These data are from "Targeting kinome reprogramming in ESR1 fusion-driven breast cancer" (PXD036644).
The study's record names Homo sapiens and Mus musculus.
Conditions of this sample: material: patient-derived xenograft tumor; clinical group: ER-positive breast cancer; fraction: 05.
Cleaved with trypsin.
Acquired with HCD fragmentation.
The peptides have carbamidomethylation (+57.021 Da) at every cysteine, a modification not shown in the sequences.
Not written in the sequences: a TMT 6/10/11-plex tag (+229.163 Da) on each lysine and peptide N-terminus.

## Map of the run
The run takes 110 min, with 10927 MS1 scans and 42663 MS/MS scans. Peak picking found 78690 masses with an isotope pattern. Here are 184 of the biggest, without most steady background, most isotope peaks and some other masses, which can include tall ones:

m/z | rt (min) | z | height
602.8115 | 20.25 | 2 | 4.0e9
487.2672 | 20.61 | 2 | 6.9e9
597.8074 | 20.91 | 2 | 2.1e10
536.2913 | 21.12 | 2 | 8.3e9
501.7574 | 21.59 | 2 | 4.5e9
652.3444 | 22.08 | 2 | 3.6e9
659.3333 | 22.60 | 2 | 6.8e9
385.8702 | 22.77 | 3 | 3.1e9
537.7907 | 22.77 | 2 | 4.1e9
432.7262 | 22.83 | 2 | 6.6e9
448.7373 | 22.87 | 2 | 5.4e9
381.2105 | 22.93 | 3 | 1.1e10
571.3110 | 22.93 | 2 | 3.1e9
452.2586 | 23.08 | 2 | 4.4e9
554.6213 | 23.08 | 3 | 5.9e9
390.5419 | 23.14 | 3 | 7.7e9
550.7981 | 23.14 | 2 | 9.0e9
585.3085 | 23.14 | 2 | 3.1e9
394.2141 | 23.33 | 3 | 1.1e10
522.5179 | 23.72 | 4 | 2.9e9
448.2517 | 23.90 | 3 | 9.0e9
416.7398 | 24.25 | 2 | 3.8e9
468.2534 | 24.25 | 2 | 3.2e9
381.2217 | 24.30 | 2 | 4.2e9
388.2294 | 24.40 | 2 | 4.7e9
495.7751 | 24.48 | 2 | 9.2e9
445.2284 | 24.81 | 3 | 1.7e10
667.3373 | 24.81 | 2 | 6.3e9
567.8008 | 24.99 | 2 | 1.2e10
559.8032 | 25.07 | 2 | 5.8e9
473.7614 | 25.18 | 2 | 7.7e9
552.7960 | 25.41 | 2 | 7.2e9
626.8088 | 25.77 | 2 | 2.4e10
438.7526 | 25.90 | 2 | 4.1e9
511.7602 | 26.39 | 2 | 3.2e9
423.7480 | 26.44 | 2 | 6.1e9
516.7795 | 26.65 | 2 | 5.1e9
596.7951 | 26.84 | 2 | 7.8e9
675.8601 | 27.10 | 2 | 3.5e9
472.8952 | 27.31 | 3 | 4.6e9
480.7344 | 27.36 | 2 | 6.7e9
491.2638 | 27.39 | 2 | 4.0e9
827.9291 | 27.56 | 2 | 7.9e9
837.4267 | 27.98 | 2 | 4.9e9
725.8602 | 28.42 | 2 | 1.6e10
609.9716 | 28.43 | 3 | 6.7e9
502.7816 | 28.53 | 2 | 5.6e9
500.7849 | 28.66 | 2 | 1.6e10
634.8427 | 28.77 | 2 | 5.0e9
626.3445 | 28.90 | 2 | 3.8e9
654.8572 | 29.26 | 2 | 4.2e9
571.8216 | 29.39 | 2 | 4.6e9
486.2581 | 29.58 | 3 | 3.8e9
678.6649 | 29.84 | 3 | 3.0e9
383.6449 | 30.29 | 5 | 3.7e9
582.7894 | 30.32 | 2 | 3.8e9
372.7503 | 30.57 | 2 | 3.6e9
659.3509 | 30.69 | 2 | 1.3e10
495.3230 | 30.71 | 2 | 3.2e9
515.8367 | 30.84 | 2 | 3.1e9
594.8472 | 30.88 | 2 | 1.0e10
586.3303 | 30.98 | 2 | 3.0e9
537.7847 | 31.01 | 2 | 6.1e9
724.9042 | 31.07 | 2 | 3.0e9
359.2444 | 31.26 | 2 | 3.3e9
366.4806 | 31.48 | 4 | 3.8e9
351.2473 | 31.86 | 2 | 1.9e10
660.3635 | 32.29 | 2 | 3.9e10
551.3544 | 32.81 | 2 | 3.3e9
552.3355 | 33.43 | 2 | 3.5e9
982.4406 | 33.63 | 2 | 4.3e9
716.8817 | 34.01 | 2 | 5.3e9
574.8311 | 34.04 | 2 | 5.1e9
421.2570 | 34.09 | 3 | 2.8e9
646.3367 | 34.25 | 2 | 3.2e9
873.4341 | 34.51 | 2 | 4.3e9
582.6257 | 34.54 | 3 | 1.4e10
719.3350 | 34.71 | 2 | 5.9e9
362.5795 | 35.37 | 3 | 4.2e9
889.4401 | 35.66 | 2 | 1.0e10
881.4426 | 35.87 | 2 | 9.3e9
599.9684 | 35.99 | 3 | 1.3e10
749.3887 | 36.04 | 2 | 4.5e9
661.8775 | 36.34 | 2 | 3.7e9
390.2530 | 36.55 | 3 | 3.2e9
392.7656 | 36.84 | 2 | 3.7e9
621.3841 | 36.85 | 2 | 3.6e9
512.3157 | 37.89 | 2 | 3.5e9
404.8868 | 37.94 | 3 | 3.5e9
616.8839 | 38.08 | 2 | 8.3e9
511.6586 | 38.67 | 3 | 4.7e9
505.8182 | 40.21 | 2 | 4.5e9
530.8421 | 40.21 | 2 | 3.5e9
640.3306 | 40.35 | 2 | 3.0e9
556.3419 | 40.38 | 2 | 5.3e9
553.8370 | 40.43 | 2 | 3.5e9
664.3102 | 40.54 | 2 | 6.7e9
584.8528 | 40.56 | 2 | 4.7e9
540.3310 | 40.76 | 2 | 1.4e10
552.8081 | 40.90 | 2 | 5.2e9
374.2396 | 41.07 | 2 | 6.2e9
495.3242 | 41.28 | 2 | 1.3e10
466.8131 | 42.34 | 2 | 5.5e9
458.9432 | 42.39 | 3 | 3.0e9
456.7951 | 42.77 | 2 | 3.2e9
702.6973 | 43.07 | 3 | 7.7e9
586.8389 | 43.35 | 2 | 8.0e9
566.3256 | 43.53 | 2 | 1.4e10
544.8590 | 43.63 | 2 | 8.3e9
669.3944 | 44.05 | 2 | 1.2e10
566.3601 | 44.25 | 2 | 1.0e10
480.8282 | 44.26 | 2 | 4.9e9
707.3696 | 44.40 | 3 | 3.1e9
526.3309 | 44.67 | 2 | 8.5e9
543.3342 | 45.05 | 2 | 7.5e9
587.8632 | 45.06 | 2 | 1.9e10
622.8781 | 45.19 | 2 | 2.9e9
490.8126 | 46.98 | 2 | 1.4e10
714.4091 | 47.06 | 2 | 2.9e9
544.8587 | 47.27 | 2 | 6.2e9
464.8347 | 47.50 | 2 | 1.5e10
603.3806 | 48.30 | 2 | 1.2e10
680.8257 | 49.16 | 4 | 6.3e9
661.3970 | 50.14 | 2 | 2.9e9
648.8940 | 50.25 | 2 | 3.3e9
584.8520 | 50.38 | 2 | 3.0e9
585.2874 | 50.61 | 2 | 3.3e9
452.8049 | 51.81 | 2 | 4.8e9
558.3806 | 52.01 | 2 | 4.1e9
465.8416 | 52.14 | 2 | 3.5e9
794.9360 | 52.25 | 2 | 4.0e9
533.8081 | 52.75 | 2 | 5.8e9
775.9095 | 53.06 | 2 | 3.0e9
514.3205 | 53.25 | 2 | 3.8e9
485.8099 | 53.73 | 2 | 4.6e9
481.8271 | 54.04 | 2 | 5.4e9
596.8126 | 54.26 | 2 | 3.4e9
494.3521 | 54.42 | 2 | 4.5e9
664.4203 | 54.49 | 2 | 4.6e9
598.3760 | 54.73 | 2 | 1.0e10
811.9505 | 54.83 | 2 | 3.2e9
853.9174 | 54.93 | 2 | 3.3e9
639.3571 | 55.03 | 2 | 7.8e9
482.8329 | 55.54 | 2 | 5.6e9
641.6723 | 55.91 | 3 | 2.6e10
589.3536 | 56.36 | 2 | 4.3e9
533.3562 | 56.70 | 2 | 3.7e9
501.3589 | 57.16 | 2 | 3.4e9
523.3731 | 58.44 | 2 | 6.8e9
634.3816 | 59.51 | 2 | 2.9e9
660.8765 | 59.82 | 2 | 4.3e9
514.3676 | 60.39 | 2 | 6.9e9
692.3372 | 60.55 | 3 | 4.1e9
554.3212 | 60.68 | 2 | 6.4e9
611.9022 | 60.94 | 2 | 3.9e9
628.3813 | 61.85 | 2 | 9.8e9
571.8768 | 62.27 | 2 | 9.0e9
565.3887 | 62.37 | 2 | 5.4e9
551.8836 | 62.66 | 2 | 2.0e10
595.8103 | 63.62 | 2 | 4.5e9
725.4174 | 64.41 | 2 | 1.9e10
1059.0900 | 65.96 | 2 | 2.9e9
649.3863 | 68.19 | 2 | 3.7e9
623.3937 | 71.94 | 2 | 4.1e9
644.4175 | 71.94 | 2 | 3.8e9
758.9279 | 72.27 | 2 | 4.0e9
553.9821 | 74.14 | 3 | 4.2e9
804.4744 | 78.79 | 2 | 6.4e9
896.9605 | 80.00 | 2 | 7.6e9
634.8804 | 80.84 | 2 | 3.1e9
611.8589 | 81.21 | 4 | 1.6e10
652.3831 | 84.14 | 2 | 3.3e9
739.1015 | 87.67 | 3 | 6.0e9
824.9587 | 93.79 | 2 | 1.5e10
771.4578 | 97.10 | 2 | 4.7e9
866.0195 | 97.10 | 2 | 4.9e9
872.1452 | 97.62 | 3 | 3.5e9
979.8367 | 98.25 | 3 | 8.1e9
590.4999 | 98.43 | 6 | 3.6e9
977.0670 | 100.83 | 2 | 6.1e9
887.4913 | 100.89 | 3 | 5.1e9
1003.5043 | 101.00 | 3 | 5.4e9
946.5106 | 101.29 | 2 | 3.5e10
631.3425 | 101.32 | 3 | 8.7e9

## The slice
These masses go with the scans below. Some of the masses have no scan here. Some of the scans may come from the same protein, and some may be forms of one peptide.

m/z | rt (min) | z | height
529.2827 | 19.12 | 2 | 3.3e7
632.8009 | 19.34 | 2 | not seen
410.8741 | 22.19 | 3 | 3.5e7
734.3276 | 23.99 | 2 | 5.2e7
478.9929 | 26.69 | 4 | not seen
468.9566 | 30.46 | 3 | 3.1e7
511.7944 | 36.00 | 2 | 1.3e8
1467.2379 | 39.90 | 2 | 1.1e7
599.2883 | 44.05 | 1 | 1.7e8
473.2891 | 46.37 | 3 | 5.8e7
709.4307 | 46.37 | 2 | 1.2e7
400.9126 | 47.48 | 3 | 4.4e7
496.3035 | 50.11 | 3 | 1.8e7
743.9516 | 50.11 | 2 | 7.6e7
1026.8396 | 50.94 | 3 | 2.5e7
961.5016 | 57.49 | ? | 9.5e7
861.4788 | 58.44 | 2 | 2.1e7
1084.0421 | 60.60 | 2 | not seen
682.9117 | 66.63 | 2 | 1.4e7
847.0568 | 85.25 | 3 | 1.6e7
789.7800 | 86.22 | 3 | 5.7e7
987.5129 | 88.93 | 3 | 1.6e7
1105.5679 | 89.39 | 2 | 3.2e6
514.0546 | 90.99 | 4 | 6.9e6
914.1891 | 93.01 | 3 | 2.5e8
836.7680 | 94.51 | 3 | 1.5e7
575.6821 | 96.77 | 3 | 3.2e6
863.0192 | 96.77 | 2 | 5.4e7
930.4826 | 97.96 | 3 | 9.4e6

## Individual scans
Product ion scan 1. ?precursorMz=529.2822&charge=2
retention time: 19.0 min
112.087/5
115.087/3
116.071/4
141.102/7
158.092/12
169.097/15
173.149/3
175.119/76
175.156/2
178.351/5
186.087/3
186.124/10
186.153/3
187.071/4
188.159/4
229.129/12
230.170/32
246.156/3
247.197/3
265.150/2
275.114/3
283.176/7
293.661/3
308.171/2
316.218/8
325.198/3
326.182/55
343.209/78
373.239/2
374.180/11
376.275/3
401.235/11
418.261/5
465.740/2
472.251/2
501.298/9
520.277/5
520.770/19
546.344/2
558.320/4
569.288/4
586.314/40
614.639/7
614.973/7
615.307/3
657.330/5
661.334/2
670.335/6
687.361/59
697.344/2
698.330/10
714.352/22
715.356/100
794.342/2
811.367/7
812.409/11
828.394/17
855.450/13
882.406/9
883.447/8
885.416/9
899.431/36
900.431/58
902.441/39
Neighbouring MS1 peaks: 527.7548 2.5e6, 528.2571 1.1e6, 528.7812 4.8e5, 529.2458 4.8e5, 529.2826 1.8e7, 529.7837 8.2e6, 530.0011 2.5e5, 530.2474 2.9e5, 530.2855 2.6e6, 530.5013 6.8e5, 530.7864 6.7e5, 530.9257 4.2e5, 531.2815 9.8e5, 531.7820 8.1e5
Fragment annotation: {"imm R-NH3": 112.09, "PA-CO internal": 141.10, "y1-NH3": 158.09, "PA internal": 169.10, "y1": 175.12, "GQ internal": 186.09, "GE internal": 187.07, "y2-NH3": 229.13, "intact tag": 230.17, "y2": 246.16, "a1": 316.22, "y3-H2O": 325.20, "y3-NH3": 326.18, "y3": 343.21, "a2": 373.24, "b2": 401.24, "y4": 472.25, "a3": 501.30, "parent-H2O^2": 520.28, "parent-NH3^2": 520.77, "a4": 558.32, "b4-NH3": 569.29, "b4": 586.31, "y6": 657.33, "a5": 687.36, "b5-H2O": 697.34, "b5-NH3": 698.33, "y7": 714.35, "b5": 715.36, "b6": 812.41, "a7": 855.45, "b7": 883.45}
ID: NGQGEPAR - 99%

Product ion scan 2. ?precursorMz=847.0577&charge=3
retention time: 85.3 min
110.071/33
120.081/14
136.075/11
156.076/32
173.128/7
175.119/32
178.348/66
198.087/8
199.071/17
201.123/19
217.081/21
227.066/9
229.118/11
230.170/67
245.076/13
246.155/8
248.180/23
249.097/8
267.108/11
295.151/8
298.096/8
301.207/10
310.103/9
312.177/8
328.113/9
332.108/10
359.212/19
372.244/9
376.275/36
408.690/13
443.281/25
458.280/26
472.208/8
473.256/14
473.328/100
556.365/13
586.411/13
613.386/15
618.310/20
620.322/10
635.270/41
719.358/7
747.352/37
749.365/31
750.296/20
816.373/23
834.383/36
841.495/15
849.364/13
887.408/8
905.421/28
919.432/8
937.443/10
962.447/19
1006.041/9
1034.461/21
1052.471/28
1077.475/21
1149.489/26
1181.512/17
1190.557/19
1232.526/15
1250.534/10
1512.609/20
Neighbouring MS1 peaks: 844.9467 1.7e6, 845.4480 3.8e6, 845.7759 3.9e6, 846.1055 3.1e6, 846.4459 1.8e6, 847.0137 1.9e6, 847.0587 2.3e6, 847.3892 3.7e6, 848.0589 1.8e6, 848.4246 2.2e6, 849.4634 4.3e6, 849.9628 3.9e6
Fragment annotation: {"imm H": 110.07, "imm Y": 136.08, "y1": 175.12, "intact tag": 230.17, "y2-NH3": 295.15, "y2": 312.18, "b1": 359.21, "b2": 458.28, "y3": 472.21, "b3": 618.31, "y4": 635.27, "a4": 719.36, "b4": 747.35, "y5": 750.30, "b5-H2O": 816.37, "b5": 834.38, "y6": 849.36, "b6-H2O": 887.41, "b6": 905.42, "y7": 962.45, "b7": 1034.46, "y8": 1077.48, "b8": 1149.49, "y9": 1190.56, "b9-H2O": 1232.53, "b9": 1250.53}
ID: EVCESAEDTVLDLVDYCHR - 99%

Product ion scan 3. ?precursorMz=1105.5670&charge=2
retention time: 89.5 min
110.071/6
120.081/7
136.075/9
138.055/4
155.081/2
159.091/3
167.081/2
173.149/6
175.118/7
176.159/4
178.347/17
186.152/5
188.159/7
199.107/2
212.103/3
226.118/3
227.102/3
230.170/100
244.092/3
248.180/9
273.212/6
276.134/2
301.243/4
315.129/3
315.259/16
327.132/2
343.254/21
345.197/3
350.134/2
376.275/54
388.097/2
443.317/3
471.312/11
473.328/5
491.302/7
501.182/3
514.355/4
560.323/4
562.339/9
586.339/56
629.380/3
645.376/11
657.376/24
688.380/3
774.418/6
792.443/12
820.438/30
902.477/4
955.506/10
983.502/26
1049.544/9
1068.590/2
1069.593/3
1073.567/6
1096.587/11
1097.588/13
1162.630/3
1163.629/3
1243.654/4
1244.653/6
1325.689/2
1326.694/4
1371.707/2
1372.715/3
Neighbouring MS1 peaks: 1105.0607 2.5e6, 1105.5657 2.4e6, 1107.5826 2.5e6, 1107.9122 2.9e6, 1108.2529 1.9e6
Fragment annotation: {"imm F": 120.08, "imm Y": 136.08, "intact tag": 230.17, "QD internal": 244.09, "FQ internal": 276.13, "QDA internal": 315.13, "a1": 315.26, "YY internal": 327.13, "b1": 343.25, "DAY internal": 350.13, "y1": 376.28, "a2": 443.32, "b2": 471.31, "y2": 491.30, "y3": 562.34, "b3": 586.34, "a4": 629.38, "y4-CH4SO": 645.38, "b4": 657.38, "y5-CH4SO": 774.42, "a5": 792.44, "b5": 820.44, "y6-CH4SO": 902.48, "a6": 955.51, "b6": 983.50, "y7-CH4SO": 1049.54, "a7": 1068.59, "a7 isotope": 1069.59, "b7": 1096.59, "b7 isotope": 1097.59, "y8-CH4SO": 1162.63, "y8-CH4SO isotope": 1163.63, "b8": 1243.65, "b8 isotope": 1244.65, "y9-CH4SO": 1325.69, "y9-CH4SO isotope": 1326.69, "b9": 1371.71, "b9 isotope": 1372.72}
ID: LQDAYYIFQEM(+15.99)ADK selected as M+1 - 99%

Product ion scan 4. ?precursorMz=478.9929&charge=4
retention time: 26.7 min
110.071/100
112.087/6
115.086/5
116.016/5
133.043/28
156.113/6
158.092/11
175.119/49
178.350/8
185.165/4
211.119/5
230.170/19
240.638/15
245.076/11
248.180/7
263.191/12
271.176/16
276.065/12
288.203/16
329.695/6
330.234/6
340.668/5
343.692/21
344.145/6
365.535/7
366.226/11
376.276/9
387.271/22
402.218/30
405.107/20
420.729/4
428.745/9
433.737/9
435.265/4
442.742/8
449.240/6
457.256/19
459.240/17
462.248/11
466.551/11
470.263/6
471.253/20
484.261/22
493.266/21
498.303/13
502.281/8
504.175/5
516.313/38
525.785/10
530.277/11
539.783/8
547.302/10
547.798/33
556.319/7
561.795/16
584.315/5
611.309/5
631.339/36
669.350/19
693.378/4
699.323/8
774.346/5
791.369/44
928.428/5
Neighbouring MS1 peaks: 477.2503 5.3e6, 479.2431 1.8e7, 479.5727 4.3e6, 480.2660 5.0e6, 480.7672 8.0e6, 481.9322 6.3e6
Fragment annotation: {"imm H": 110.07, "imm R-NH3": 112.09, "imm C(cam)": 133.04, "y1-NH3": 158.09, "y1": 175.12, "intact tag": 230.17, "DE internal": 245.08, "y2-NH3": 271.18, "CD internal": 276.07, "y2": 288.20, "b5^2": 343.69, "DEV internal": 344.15, "y3": 387.27, "b2": 402.22, "CDE internal": 405.11, "b7-H2O^2": 433.74, "b7^2": 442.74, "b3": 459.24, "b11^3": 466.55, "b8-H2O^2": 484.26, "b8^2": 493.27, "y4-H2O": 498.30, "a4": 502.28, "CDEV internal": 504.18, "y4": 516.31, "b4": 530.28, "b9^2": 561.80, "y5": 631.34, "b5-NH3": 669.35, "b11^2": 699.32, "y6-NH3": 774.35, "y6": 791.37, "y7": 928.43}
ID: GDGARPTTHCDEVLR - 99%

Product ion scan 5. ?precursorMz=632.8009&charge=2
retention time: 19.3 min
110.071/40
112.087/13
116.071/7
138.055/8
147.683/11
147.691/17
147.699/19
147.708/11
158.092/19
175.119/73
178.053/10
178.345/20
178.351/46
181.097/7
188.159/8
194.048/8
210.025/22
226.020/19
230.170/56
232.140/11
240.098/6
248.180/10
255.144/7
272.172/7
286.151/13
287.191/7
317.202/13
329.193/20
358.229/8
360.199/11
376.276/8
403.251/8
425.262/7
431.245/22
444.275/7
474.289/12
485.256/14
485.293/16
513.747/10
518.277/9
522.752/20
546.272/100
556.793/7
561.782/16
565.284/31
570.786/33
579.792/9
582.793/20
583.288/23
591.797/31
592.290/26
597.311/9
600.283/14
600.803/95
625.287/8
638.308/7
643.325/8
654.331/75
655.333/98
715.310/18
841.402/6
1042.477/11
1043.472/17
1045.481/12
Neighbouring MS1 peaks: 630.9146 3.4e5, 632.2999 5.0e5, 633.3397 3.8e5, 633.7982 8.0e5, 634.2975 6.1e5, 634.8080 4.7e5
Fragment annotation: {"imm R-NH3": 112.09, "y1-NH3": 158.09, "y1": 175.12, "intact tag": 230.17, "y2": 232.14, "b1": 317.20, "y3": 360.20, "a2": 403.25, "b2": 431.25, "a3": 518.28, "b3": 546.27, "b4": 643.33, "y6-CH4SO": 654.33, "y6-CH4SO isotope": 655.33}
ID: SNDPM(+15.99)NQGR selected as M+1 - 98%

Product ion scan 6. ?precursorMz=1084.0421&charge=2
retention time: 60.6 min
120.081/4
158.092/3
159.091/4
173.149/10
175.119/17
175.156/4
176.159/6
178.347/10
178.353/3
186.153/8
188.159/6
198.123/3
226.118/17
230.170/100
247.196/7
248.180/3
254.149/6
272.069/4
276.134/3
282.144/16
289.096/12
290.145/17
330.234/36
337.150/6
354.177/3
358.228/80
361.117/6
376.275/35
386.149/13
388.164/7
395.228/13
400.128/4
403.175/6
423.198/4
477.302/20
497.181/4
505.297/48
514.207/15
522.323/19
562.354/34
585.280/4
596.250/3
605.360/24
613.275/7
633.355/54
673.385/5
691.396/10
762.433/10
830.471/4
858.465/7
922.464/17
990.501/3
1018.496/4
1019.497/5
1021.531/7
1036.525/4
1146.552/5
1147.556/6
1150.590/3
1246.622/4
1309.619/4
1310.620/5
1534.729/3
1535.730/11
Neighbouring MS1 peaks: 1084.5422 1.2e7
Fragment annotation: {"imm F": 120.08, "imm W": 159.09, "QP-CO internal": 198.12, "QP internal": 226.12, "intact tag": 230.17, "FQ internal": 276.13, "QC internal": 289.10, "a1": 330.23, "QPQ internal": 354.18, "b1": 358.23, "CAE internal": 361.12, "y1": 376.28, "PQC internal": 386.15, "CQV internal": 388.16, "a2": 477.30, "b2": 505.30, "QPQC internal": 514.21, "y2": 562.35, "a3": 605.36, "PQCQV internal": 613.28, "b3": 633.36, "y3-H2O": 673.39, "y3": 691.40, "y4": 762.43, "a5": 830.47, "b5": 858.47, "y5": 922.46, "a6": 990.50, "b6": 1018.50, "b6 isotope": 1019.50, "y6": 1021.53, "b7": 1146.55, "b7 isotope": 1147.56, "y8": 1309.62, "y8 isotope": 1310.62, "y10": 1534.73}
ID: QFQPQCQVCAEWK - 99%

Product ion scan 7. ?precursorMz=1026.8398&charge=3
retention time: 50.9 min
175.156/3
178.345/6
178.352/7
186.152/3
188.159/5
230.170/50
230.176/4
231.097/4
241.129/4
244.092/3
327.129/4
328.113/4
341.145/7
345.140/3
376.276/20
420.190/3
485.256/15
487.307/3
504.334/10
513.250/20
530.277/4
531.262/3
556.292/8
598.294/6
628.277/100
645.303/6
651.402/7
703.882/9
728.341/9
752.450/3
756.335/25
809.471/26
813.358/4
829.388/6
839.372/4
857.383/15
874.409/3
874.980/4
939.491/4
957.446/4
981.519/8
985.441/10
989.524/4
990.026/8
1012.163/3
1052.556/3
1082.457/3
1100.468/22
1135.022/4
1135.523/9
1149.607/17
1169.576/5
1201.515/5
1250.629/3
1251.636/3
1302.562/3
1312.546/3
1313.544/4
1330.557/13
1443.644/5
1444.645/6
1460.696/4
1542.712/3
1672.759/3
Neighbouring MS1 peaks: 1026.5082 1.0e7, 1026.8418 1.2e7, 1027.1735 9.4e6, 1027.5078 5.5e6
Fragment annotation: {"intact tag": 230.17, "AGD internal": 244.09, "TQD-H2O internal": 327.13, "PAGD internal": 341.15, "TQD internal": 345.14, "y1": 376.28, "y2-NH3": 487.31, "y2": 504.33, "y3": 651.40, "y11^2": 703.88, "y4": 752.45, "y5": 809.47, "y7": 981.52, "y8": 1052.56, "b19^2": 1135.52, "y9": 1149.61, "b11": 1460.70, "b13": 1672.76}
ID: DGNNLTQDMELPDTRPAGDGTFQK - 90%

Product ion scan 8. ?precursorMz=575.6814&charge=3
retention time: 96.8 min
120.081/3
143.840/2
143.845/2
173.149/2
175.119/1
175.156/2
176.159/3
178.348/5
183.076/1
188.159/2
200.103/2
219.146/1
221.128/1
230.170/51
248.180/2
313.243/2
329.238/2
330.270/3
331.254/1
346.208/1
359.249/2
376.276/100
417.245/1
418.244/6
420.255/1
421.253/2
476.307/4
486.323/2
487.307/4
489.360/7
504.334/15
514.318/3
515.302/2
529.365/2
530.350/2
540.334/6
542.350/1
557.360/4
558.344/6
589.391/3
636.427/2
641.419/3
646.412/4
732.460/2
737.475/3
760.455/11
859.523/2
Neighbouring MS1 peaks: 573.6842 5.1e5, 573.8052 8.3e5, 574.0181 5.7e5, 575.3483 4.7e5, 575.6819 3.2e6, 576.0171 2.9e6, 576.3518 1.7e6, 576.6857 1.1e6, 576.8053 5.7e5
Fragment annotation: {"imm F": 120.08, "intact tag": 230.17, "b1": 329.24, "y1-NH3": 359.25, "y1": 376.28, "b2": 476.31, "y2": 489.36, "b3": 589.39, "y3": 636.43, "b4": 646.41, "a5": 732.46, "y4": 737.48, "b5": 760.46, "b6": 859.52}
ID: VFLGNVETFIK - 99%

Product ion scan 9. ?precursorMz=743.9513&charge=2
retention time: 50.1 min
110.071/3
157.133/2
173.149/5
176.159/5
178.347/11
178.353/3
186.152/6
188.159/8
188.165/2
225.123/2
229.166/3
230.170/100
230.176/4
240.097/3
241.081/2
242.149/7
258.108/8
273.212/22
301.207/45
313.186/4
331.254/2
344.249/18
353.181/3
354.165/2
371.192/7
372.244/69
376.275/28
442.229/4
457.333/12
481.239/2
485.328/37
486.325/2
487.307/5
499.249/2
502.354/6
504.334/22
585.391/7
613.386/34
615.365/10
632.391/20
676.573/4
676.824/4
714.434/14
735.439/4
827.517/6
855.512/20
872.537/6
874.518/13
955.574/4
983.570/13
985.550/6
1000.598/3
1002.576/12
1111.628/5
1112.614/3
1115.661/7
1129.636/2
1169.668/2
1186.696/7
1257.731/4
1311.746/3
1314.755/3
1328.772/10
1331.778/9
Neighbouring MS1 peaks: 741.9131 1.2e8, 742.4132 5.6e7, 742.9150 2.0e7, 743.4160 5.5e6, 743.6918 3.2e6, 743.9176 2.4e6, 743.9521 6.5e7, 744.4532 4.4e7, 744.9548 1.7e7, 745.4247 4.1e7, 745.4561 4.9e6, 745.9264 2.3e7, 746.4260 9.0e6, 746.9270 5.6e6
Fragment annotation: {"intact tag": 230.17, "QE-H2O internal": 240.10, "IQ internal": 242.15, "QE internal": 258.11, "a1": 273.21, "b1": 301.21, "AIQ internal": 313.19, "a2": 344.25, "IQE-H2O internal": 353.18, "IQE internal": 371.19, "b2": 372.24, "y1": 376.28, "AIQE internal": 442.23, "a3": 457.33, "b3": 485.33, "y2-H2O": 486.33, "y2-NH3": 487.31, "QELQ internal": 499.25, "y2": 504.33, "a4": 585.39, "b4": 613.39, "y3-NH3": 615.37, "y3": 632.39, "parent-NH3^2": 735.44, "a6": 827.52, "b6": 855.51, "y5": 874.52, "a7": 955.57, "b7": 983.57, "y6-NH3": 985.55, "y6": 1002.58, "b8": 1111.63, "y7": 1115.66, "y8-NH3": 1169.67, "y8": 1186.70}
ID: AAIQELQQK - 99%

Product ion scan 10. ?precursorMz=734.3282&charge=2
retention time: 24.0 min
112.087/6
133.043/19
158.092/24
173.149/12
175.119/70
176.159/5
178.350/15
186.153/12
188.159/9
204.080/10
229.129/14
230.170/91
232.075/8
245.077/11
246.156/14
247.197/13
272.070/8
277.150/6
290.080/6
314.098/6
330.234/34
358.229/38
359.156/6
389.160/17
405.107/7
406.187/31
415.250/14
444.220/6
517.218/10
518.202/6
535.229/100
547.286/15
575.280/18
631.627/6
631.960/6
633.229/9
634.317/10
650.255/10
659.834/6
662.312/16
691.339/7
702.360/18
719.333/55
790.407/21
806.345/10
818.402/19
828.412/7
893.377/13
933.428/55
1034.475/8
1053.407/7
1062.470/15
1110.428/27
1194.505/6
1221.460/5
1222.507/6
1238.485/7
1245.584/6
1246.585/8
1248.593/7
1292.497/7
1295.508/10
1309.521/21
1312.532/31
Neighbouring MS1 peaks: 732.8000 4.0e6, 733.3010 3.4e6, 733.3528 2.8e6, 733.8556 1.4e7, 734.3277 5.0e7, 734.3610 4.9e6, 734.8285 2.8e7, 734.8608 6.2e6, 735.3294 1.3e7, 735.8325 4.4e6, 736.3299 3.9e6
Fragment annotation: {"imm R-NH3": 112.09, "imm C(cam)": 133.04, "y1-NH3": 158.09, "y1": 175.12, "CA-CO internal": 204.08, "y2-NH3": 229.13, "intact tag": 230.17, "CA internal": 232.08, "DE internal": 245.08, "y2": 246.16, "EC-H2O internal": 272.07, "EC internal": 290.08, "a1": 330.23, "b1": 358.23, "SGVD internal": 359.16, "y3-NH3": 389.16, "DEC internal": 405.11, "y3": 406.19, "b2": 415.25, "y4-H2O": 517.22, "y4-NH3": 518.20, "y4": 535.23, "a3": 547.29, "b3": 575.28, "y5-NH3": 633.23, "a4": 634.32, "y5": 650.26, "b4": 662.31, "a5": 691.34, "b5": 719.33, "a6": 790.41, "y7": 806.35, "b6": 818.40, "y8": 893.38, "b7": 933.43, "a8": 1034.48, "y9": 1053.41, "b8": 1062.47, "y10": 1110.43, "a9": 1194.51, "b9": 1222.51}
ID: QGCSGVDECAR - 99%

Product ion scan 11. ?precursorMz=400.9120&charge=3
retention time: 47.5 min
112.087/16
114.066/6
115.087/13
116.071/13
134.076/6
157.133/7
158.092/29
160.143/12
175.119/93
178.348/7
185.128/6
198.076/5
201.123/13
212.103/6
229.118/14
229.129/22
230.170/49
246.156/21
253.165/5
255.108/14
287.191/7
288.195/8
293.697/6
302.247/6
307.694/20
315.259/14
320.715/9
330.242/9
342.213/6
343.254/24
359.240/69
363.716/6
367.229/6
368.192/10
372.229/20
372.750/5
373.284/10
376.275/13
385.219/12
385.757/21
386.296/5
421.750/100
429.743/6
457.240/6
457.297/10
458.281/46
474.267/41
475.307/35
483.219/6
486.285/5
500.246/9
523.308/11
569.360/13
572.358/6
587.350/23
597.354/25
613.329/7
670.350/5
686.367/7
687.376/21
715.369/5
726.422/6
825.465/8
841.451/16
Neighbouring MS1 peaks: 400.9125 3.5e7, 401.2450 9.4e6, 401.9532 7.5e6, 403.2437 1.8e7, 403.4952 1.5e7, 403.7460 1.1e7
Fragment annotation: {"imm R-NH3": 112.09, "LA-CO internal": 157.13, "y1-NH3": 158.09, "y1": 175.12, "LA internal": 185.13, "LD-CO internal": 201.12, "LD internal": 229.12, "y2-NH3": 229.13, "intact tag": 230.17, "y2": 246.16, "b3^2": 307.69, "a1": 315.26, "y3-NH3": 342.21, "b1": 343.25, "y3": 359.24, "y6-NH3^2": 363.72, "y6^2": 372.23, "DRL internal": 385.22, "b5^2": 421.75, "y7^2": 429.74, "y4-NH3": 457.24, "b2": 458.28, "y4": 474.27, "DRLD internal": 500.25, "y5": 587.35, "b3-NH3": 597.35, "y6-NH3": 726.42, "b5-NH3": 825.47, "y7-NH3": 841.45}
ID: LDRLDLAR - 99%

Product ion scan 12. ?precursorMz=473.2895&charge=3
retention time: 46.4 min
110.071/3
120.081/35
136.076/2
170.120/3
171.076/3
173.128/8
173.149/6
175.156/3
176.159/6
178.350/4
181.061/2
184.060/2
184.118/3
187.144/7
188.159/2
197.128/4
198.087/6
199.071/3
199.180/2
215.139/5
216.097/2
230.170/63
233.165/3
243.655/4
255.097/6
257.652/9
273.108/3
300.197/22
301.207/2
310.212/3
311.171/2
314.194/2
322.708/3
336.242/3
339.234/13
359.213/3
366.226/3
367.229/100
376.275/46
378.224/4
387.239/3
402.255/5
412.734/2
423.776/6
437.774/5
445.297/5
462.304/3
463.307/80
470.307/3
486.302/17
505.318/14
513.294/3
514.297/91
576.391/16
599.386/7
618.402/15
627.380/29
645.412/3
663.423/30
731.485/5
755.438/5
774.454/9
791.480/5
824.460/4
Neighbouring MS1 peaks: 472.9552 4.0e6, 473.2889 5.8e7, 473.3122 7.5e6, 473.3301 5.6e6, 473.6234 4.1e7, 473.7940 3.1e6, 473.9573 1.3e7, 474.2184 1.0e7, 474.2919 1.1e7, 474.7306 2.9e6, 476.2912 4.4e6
Fragment annotation: {"imm H": 110.07, "imm F": 120.08, "b1^2": 184.12, "QS-H2O internal": 198.09, "QS internal": 216.10, "intact tag": 230.17, "b2^2": 257.65, "b3^2": 314.19, "a1": 339.23, "b1": 367.23, "y1": 376.28, "b4^2": 378.22, "y5-H2O^2": 387.24, "b5-H2O^2": 412.73, "y2-H2O": 445.30, "y2": 463.31, "a2": 486.30, "b2": 514.30, "y3": 576.39, "a3": 599.39, "b3": 627.38, "y4-H2O": 645.41, "y4": 663.42, "b4": 755.44, "y5-NH3": 774.45, "y5": 791.48, "b5-H2O": 824.46}
ID: HFIQSLSK - 99%

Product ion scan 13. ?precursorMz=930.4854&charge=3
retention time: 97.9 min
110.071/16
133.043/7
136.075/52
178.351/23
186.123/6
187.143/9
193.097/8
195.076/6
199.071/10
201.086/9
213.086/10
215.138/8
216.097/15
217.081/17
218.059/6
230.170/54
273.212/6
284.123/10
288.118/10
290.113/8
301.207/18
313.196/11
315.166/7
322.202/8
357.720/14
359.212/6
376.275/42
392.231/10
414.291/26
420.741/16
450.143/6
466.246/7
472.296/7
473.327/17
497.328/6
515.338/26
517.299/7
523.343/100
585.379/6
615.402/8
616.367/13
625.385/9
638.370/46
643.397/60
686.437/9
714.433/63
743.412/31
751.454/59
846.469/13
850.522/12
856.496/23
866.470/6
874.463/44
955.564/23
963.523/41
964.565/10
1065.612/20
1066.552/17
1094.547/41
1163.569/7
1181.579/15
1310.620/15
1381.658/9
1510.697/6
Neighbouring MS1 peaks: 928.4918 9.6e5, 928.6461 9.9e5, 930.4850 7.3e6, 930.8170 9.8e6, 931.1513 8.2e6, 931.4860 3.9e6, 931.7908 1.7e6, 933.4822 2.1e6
Fragment annotation: {"imm C(cam)": 133.04, "imm Y": 136.08, "LT-CO internal": 187.14, "SE-H2O internal": 199.07, "EA internal": 201.09, "LT internal": 215.14, "TN internal": 216.10, "SE internal": 217.08, "CG internal": 218.06, "intact tag": 230.17, "a1": 273.21, "SEA internal": 288.12, "b1": 301.21, "TNV internal": 315.17, "y1": 376.28, "b2": 414.29, "b3-H2O": 497.33, "b3": 515.34, "y2": 523.34, "a4": 615.40, "b4-H2O": 625.39, "y3": 638.37, "b4": 643.40, "a5": 686.44, "b5": 714.43, "y4": 751.45, "a6": 846.47, "y5": 850.52, "b6": 874.46, "y6": 964.57, "y7": 1065.61, "a8": 1066.55, "b8": 1094.55, "b9-H2O": 1163.57, "b9": 1181.58, "b10": 1310.62, "b11": 1381.66, "b12": 1510.70}
ID: ALTQACGYSEAETLTNVLDFK - 99%

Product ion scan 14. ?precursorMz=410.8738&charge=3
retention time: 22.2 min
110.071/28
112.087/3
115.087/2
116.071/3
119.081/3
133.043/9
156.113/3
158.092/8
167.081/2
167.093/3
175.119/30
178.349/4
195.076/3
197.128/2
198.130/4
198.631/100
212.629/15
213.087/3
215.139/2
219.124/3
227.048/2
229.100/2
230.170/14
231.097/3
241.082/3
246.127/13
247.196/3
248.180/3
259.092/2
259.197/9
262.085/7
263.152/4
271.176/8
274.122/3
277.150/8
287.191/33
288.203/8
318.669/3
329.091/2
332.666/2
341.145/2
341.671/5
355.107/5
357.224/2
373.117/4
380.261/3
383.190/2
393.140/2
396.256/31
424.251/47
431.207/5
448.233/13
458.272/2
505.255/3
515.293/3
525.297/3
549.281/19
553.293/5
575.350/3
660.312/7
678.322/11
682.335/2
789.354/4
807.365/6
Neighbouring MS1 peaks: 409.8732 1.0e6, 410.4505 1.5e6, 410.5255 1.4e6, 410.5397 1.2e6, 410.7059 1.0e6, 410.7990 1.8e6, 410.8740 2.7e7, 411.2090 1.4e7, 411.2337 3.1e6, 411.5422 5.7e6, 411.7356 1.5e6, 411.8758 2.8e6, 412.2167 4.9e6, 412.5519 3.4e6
Fragment annotation: {"imm H": 110.07, "imm R-NH3": 112.09, "imm C(cam)": 133.04, "y1-NH3": 158.09, "y1": 175.12, "b2^2": 212.63, "ET-H2O internal": 213.09, "intact tag": 230.17, "ET internal": 231.10, "EE-H2O internal": 241.08, "CI-CO internal": 246.13, "EE internal": 259.09, "a1": 259.20, "TC internal": 262.09, "y2-NH3": 271.18, "CI internal": 274.12, "b3^2": 277.15, "b1": 287.19, "y2": 288.20, "b4-H2O^2": 332.67, "b4^2": 341.67, "b5-H2O^2": 383.19, "a2": 396.26, "b2": 424.25, "y3-NH3": 431.21, "y3": 448.23, "a3": 525.30, "y4": 549.28, "b3": 553.29, "y5-H2O": 660.31, "y5": 678.32, "b4": 682.34, "y6-H2O": 789.35, "y6": 807.37}
ID: GHEETCIR - 99%

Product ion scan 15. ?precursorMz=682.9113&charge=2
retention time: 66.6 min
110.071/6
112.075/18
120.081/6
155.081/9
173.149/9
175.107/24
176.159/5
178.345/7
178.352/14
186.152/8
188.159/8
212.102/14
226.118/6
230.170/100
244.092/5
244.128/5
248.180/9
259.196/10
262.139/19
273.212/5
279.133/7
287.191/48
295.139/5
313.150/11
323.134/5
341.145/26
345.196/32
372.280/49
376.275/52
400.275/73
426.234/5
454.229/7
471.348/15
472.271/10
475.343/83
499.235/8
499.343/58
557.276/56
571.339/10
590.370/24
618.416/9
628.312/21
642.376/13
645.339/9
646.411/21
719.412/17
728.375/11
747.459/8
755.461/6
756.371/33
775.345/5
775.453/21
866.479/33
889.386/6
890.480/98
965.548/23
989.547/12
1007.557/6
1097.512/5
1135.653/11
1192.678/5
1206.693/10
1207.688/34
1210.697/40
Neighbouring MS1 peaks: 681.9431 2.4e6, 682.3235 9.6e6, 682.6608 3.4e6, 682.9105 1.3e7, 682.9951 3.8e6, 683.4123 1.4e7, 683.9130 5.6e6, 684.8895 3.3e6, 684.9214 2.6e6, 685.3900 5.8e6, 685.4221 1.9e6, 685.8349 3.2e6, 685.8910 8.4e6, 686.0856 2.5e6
Fragment annotation: {"imm F": 120.08, "intact tag": 230.17, "a1": 259.20, "b1": 287.19, "a2": 372.28, "y1": 376.28, "b2": 400.28, "a3": 471.35, "y2": 475.34, "b3": 499.34, "y3": 590.37, "a4": 618.42, "b4": 646.41, "y4": 719.41, "a5": 747.46, "b5": 775.45, "y5": 866.48, "b6": 890.48, "y6": 965.55, "b7": 989.55}
ID: GIVFEDVK - 99%

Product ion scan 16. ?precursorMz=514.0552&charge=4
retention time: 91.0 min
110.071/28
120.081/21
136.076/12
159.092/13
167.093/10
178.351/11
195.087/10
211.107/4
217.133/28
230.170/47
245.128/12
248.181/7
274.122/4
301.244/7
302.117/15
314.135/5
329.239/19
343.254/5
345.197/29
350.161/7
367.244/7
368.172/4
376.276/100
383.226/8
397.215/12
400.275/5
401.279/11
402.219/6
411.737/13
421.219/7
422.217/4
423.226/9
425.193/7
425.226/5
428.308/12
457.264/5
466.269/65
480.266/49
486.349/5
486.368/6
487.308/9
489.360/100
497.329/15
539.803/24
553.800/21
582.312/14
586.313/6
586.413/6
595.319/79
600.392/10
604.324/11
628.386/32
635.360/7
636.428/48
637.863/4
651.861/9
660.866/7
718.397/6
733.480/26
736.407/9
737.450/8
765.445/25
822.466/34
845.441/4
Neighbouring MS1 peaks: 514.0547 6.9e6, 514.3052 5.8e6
Fragment annotation: {"imm H": 110.07, "imm F": 120.08, "HG-CO internal": 167.09, "HG internal": 195.09, "PF-CO internal": 217.13, "intact tag": 230.17, "PF internal": 245.13, "b1": 345.20, "y4^2": 367.24, "y1": 376.28, "b5^2": 383.23, "b2": 402.22, "b6^2": 411.74, "b7^2": 480.27, "a3": 487.31, "y2": 489.36, "b8^2": 553.80, "b9-H2O^2": 595.32, "a4": 600.39, "b9^2": 604.32, "b4": 628.39, "y3": 636.43, "b10-H2O^2": 651.86, "b10^2": 660.87, "y4": 733.48, "a5": 737.45, "b5": 765.45, "b6": 822.47}
ID: N(+0.98)GLLHGHFTLPFLK - 99%

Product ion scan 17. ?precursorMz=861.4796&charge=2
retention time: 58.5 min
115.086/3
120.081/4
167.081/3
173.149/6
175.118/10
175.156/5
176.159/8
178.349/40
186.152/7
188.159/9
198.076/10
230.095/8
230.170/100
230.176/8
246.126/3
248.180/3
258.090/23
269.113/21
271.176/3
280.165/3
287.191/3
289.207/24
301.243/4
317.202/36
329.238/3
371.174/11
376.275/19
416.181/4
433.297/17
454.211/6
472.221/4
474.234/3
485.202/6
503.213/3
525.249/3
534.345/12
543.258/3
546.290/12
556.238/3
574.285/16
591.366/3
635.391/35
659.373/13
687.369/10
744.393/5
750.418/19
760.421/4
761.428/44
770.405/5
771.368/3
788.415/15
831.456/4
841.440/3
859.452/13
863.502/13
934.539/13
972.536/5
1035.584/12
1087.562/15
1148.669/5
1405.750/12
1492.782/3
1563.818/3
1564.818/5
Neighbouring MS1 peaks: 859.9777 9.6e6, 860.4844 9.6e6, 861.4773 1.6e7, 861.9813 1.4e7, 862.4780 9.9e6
Fragment annotation: {"PC-CO internal": 230.10, "intact tag": 230.17, "PC internal": 258.09, "a1": 289.21, "b1": 317.20, "PCL internal": 371.17, "y1": 376.28, "y2": 433.30, "PCLT internal": 472.22, "y3": 534.35, "PCLTA internal": 543.26, "a3": 546.29, "b3": 574.29, "y4": 635.39, "a4": 659.37, "b4": 687.37, "y5": 750.42, "a5": 760.42, "b5-H2O": 770.41, "b5": 788.42, "a6": 831.46, "b6-H2O": 841.44, "b6": 859.45, "y6": 863.50, "y7": 934.54, "b7": 972.54, "y8": 1035.58, "b8": 1087.56, "y9": 1148.67, "y11": 1405.75}
ID: SPCLTALDTTGK - 99%

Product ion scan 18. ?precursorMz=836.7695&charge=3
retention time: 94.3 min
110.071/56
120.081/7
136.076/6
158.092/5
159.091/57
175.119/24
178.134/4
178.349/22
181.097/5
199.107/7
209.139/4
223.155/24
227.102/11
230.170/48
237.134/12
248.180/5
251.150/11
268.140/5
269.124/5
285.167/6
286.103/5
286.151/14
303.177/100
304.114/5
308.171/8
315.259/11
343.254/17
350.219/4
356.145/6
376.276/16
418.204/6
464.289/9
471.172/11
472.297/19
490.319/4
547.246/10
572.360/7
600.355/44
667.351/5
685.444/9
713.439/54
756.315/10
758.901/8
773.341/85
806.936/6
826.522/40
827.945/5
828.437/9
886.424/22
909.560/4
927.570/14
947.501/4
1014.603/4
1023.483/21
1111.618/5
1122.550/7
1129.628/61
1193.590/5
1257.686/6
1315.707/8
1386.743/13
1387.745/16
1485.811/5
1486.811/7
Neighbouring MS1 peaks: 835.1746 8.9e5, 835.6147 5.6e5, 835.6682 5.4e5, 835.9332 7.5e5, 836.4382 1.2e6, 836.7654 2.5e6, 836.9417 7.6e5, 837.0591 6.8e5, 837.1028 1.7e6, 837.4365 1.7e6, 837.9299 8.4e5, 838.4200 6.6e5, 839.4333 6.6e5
Fragment annotation: {"imm H": 110.07, "y1-NH3": 158.09, "imm W": 159.09, "y1": 175.12, "PE-CO internal": 199.11, "VH-CO internal": 209.14, "HI-CO internal": 223.16, "PE internal": 227.10, "intact tag": 230.17, "VH internal": 237.13, "HI internal": 251.15, "y2-H2O": 285.17, "TSD-H2O internal": 286.10, "y2-NH3": 286.15, "y2": 303.18, "TSD internal": 304.11, "AVH internal": 308.17, "a1": 315.26, "b1": 343.25, "VHI internal": 350.22, "PEE internal": 356.15, "y3": 418.20, "PEED internal": 471.17, "b2": 472.30, "y4": 547.25, "a3": 572.36, "b3": 600.36, "a4": 685.44, "b4": 713.44, "y6-NH3": 756.32, "y6": 773.34, "b5": 826.52, "y7": 886.42, "b6-H2O": 909.56, "b6": 927.57, "b7": 1014.60, "y8": 1023.48, "b8-H2O": 1111.62, "y9": 1122.55, "b8": 1129.63, "y10": 1193.59, "b9": 1315.71, "b10": 1386.74, "b10 isotope": 1387.75, "b11": 1485.81, "b11 isotope": 1486.81}
ID: IEQLLTSDWAVHIPEEDQR - 99%

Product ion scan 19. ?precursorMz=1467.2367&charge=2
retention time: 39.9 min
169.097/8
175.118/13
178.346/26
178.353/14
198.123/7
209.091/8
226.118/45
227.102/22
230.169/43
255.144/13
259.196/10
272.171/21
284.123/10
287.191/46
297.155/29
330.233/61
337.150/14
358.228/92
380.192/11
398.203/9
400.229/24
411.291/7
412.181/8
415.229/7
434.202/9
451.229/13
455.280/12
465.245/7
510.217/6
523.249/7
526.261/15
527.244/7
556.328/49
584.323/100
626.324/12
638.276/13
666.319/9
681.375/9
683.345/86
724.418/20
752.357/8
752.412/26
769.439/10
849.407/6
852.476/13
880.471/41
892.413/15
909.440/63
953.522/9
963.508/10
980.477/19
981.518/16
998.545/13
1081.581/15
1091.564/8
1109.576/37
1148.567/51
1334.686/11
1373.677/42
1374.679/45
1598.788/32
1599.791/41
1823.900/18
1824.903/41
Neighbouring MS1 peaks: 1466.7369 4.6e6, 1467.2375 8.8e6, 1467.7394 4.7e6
Fragment annotation: {"AP internal": 169.10, "y1": 175.12, "QP-CO internal": 198.12, "PE-H2O internal": 209.09, "QP internal": 226.12, "PE internal": 227.10, "intact tag": 230.17, "y2-NH3": 255.14, "a1": 259.20, "y2": 272.17, "PEG internal": 284.12, "b1": 287.19, "PAQ internal": 297.16, "a2": 330.23, "b2": 358.23, "PAQT internal": 398.20, "y3": 400.23, "GPEQ internal": 412.18, "QPQP internal": 451.23, "b3": 455.28, "PQPAA internal": 465.25, "PEGPE internal": 510.22, "PEPAQ internal": 523.25, "PAQTQ internal": 526.26, "a4": 556.33, "b4": 584.32, "y5": 626.32, "PEGPEQ internal": 638.28, "y6-NH3": 666.32, "b5": 681.38, "y6": 683.35, "a6": 724.42, "b6": 752.41, "a7": 852.48, "b7": 880.47, "y8-NH3": 892.41, "y8": 909.44, "a8": 953.52, "b8-H2O": 963.51, "y9": 980.48, "b8": 981.52, "a9": 1081.58, "b9-H2O": 1091.56, "b9": 1109.58, "y11": 1148.57, "b11": 1334.69, "y13": 1373.68, "y13 isotope": 1374.68, "y15": 1598.79, "y15 isotope": 1599.79, "y17": 1823.90, "y17 isotope": 1824.90}
ID: GAPEPAQTQPQPQPQPAAPEGPEQPR selected as M+1 - 95%

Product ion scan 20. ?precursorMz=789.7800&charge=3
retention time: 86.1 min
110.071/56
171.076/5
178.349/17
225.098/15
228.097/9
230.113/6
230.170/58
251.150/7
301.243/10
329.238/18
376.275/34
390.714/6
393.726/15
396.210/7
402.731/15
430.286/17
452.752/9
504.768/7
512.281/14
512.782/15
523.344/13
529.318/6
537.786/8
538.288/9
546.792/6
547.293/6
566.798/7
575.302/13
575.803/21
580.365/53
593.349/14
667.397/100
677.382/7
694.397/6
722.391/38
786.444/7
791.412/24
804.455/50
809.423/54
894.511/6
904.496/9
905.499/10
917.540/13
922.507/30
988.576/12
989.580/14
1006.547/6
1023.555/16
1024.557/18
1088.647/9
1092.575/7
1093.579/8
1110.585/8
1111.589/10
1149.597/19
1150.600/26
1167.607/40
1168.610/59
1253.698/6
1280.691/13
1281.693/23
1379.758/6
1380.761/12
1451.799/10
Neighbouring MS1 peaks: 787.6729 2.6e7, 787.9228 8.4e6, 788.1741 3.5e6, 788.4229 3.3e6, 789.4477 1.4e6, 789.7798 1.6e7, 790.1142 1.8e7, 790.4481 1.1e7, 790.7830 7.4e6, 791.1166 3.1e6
Fragment annotation: {"imm H": 110.07, "HS internal": 225.10, "intact tag": 230.17, "IH internal": 251.15, "a1": 301.24, "b1": 329.24, "y1": 376.28, "y5-H2O^2": 393.73, "y5^2": 402.73, "b2": 430.29, "y2": 523.34, "y3": 580.37, "b3": 593.35, "y4": 667.40, "a4": 694.40, "b4": 722.39, "y5-H2O": 786.44, "b5-H2O": 791.41, "y5": 804.46, "b5": 809.42, "a6": 894.51, "b6-H2O": 904.50, "b6-H2O isotope": 905.50, "y6": 917.54, "b6": 922.51, "y7": 988.58, "y7 isotope": 989.58, "b7": 1023.56, "b7 isotope": 1024.56, "b8-H2O": 1092.58, "b8-H2O isotope": 1093.58, "b8": 1110.59, "b8 isotope": 1111.59, "b9-H2O": 1149.60, "b9-H2O isotope": 1150.60, "b9": 1167.61, "b10": 1280.69, "b11": 1379.76}
ID: VTYESLTSGIVAIHSGFK - 99%

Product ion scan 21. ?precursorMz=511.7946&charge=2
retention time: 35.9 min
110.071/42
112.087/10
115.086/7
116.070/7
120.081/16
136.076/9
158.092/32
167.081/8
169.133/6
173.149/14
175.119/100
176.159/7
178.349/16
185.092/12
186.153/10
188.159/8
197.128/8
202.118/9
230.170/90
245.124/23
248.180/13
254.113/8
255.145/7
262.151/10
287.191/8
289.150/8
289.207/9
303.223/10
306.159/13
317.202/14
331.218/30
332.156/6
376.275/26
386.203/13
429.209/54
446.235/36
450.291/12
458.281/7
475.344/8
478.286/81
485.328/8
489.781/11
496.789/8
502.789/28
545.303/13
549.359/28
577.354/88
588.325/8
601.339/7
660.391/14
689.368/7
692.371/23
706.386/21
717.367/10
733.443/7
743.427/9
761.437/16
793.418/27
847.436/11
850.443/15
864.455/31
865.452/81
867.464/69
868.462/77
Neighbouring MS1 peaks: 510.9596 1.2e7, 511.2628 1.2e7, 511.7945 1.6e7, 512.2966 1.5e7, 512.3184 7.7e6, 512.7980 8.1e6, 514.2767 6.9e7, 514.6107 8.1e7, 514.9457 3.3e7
Fragment annotation: {"imm R-NH3": 112.09, "imm F": 120.08, "y1-NH3": 158.09, "PS-H2O internal": 167.08, "VP-CO internal": 169.13, "y1": 175.12, "PS internal": 185.09, "VP internal": 197.13, "intact tag": 230.17, "y2-NH3": 245.12, "y2": 262.15, "a1": 303.22, "b1": 331.22, "y3-NH3": 332.16, "y4-NH3": 429.21, "y4": 446.24, "a2": 450.29, "b2": 478.29, "parent-H2O^2": 502.79, "y5": 545.30, "a3": 549.36, "b3": 577.35, "y6": 692.37, "a5": 733.44, "b5-H2O": 743.43, "b5": 761.44}
ID: TFVPSSR - 95%

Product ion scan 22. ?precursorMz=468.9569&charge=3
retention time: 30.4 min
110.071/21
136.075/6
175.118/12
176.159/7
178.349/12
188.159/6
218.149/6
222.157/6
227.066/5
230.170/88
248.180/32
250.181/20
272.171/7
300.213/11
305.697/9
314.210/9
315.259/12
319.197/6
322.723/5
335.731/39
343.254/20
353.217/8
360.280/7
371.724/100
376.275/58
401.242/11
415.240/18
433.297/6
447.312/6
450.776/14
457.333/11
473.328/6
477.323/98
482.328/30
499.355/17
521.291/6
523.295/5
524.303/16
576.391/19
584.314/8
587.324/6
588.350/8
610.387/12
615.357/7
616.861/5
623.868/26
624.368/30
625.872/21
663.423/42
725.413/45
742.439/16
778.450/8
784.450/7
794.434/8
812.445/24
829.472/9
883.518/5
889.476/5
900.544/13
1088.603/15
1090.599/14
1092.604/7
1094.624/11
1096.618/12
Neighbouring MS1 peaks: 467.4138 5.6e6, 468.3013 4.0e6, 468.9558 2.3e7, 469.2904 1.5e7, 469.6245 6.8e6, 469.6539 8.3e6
Fragment annotation: {"intact tag": 230.17, "b2^2": 250.18, "b3-NH3^2": 305.70, "b3^2": 314.21, "a1": 315.26, "b1": 343.25, "b4^2": 371.72, "y1": 376.28, "b5^2": 415.24, "y2": 477.32, "b2-NH3": 482.33, "b2": 499.36, "y7-NH3^2": 523.30, "y3": 576.39, "b3-NH3": 610.39, "y4": 663.42, "b4-NH3": 725.41, "b4": 742.44, "y5": 778.45, "b5-NH3": 812.45, "b5": 829.47, "y6-NH3": 889.48}
ID: IRQDSVTK - 99%

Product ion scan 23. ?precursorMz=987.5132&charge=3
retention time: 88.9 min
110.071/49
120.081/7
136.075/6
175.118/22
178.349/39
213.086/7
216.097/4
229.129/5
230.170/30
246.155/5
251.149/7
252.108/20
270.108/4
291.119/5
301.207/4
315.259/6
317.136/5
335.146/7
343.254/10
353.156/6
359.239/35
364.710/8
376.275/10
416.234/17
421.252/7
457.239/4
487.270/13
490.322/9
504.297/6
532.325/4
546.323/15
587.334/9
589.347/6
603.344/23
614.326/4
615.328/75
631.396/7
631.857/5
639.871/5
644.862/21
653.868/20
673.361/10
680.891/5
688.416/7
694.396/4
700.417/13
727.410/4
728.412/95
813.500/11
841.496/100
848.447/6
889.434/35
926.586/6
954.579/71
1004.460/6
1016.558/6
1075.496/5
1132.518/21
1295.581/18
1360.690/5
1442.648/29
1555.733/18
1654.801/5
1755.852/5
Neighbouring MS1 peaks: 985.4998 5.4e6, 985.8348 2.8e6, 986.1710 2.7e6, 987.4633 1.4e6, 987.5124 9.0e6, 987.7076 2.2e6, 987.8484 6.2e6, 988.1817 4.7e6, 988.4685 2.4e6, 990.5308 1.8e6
Fragment annotation: {"imm H": 110.07, "imm F": 120.08, "imm Y": 136.08, "y1": 175.12, "NT internal": 216.10, "y2-NH3": 229.13, "intact tag": 230.17, "y2": 246.16, "LH internal": 251.15, "HN internal": 252.11, "b1": 301.21, "HNT-H2O internal": 335.15, "HNT internal": 353.16, "y3": 359.24, "b2": 416.23, "y4-NH3": 457.24, "b3": 487.27, "b8^2": 546.32, "a4": 587.33, "b9^2": 603.34, "b4": 615.33, "b10-H2O^2": 644.86, "b10^2": 653.87, "y6": 673.36, "b11-H2O^2": 694.40, "a5": 700.42, "b5": 728.41, "a6": 813.50, "b6": 841.50, "y8": 889.43, "a7": 926.59, "b7": 954.58, "y9": 1004.46, "y10": 1075.50, "y11": 1132.52, "y12": 1295.58, "y13": 1442.65, "y14": 1555.73, "y15": 1654.80, "y16": 1755.85}
ID: ADAQLLLHNTVIFYGADSEQADIAR - 99%

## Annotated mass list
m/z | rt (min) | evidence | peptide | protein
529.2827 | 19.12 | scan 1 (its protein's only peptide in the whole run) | NGQGEPAR | PIN1 (rests on one peptide)
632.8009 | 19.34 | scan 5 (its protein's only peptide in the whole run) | SNDPM(+15.99)NQGR selected as M+1 | SPATS2 (rests on one peptide)
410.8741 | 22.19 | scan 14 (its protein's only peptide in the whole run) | GHEETCIR | CDR2 (rests on one peptide)
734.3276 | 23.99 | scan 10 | QGCSGVDECAR | PBXIP1
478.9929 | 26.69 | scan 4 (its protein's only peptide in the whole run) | GDGARPTTHCDEVLR | TTI2 (rests on one peptide)
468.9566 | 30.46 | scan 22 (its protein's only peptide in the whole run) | IRQDSVTK | HSF1 (rests on one peptide)
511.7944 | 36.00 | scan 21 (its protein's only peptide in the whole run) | TFVPSSR | Lcn2 (rests on one peptide)
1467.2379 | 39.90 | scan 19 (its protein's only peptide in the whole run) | GAPEPAQTQPQPQPQPAAPEGPEQPR selected as M+1 | MMP24OS (rests on one peptide)
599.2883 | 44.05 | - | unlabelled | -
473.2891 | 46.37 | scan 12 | HFIQSLSK | SKIC3
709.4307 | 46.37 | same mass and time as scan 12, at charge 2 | HFIQSLSK | SKIC3
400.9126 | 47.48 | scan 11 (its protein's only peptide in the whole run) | LDRLDLAR | COPE (rests on one peptide)
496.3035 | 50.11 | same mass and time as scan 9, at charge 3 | AAIQELQQK | CEP131
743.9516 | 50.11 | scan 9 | AAIQELQQK | CEP131
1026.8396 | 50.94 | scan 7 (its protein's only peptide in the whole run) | DGNNLTQDMELPDTRPAGDGTFQK | H2-M10.1 (rests on one peptide)
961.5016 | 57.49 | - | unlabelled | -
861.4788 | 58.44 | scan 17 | SPCLTALDTTGK | DIP2A
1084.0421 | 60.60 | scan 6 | QFQPQCQVCAEWK | CXorf38 (or a close relative)
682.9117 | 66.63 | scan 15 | GIVFEDVK | ACADM
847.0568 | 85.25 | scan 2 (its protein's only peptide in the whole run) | EVCESAEDTVLDLVDYCHR | ZMYND10 (rests on one peptide)
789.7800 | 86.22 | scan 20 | VTYESLTSGIVAIHSGFK | COQ5
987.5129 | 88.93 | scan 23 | ADAQLLLHNTVIFYGADSEQADIAR | ZMYND11
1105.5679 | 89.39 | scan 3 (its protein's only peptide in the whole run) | LQDAYYIFQEM(+15.99)ADK selected as M+1 | COPE (rests on one peptide)
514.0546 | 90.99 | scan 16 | N(+0.98)GLLHGHFTLPFLK | ELP1
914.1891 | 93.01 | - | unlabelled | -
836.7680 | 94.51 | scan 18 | IEQLLTSDWAVHIPEEDQR | CXorf38
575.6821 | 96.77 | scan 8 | VFLGNVETFIK | ELP1
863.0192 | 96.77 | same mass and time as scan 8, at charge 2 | VFLGNVETFIK | ELP1
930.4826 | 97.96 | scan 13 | ALTQACGYSEAETLTNVLDFK | DIP2A

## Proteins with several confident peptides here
- Scans 3 and 11: 2 peptides of Coatomer subunit epsilon (COPE, O14579). These scans cover residues 159-166 and 198-211 of its 308 residues.
- Scans 6 and 18: 2 peptides of Uncharacterized protein CXorf38 (CXorf38, Q8TB03). These scans cover residues 72-84 and 205-223 of its 319 residues. 1 of the peptides could also come from a close relative.
- Scans 8 and 16: 2 peptides of Elongator complex protein 1 (ELP1, O95163). These scans cover residues 271-284 and 762-772 of its 1332 residues.
- Scans 13 and 17: 2 peptides of Disco-interacting protein 2 homolog A (DIP2A, Q14689). These scans cover residues 349-360 and 538-558 of its 1571 residues.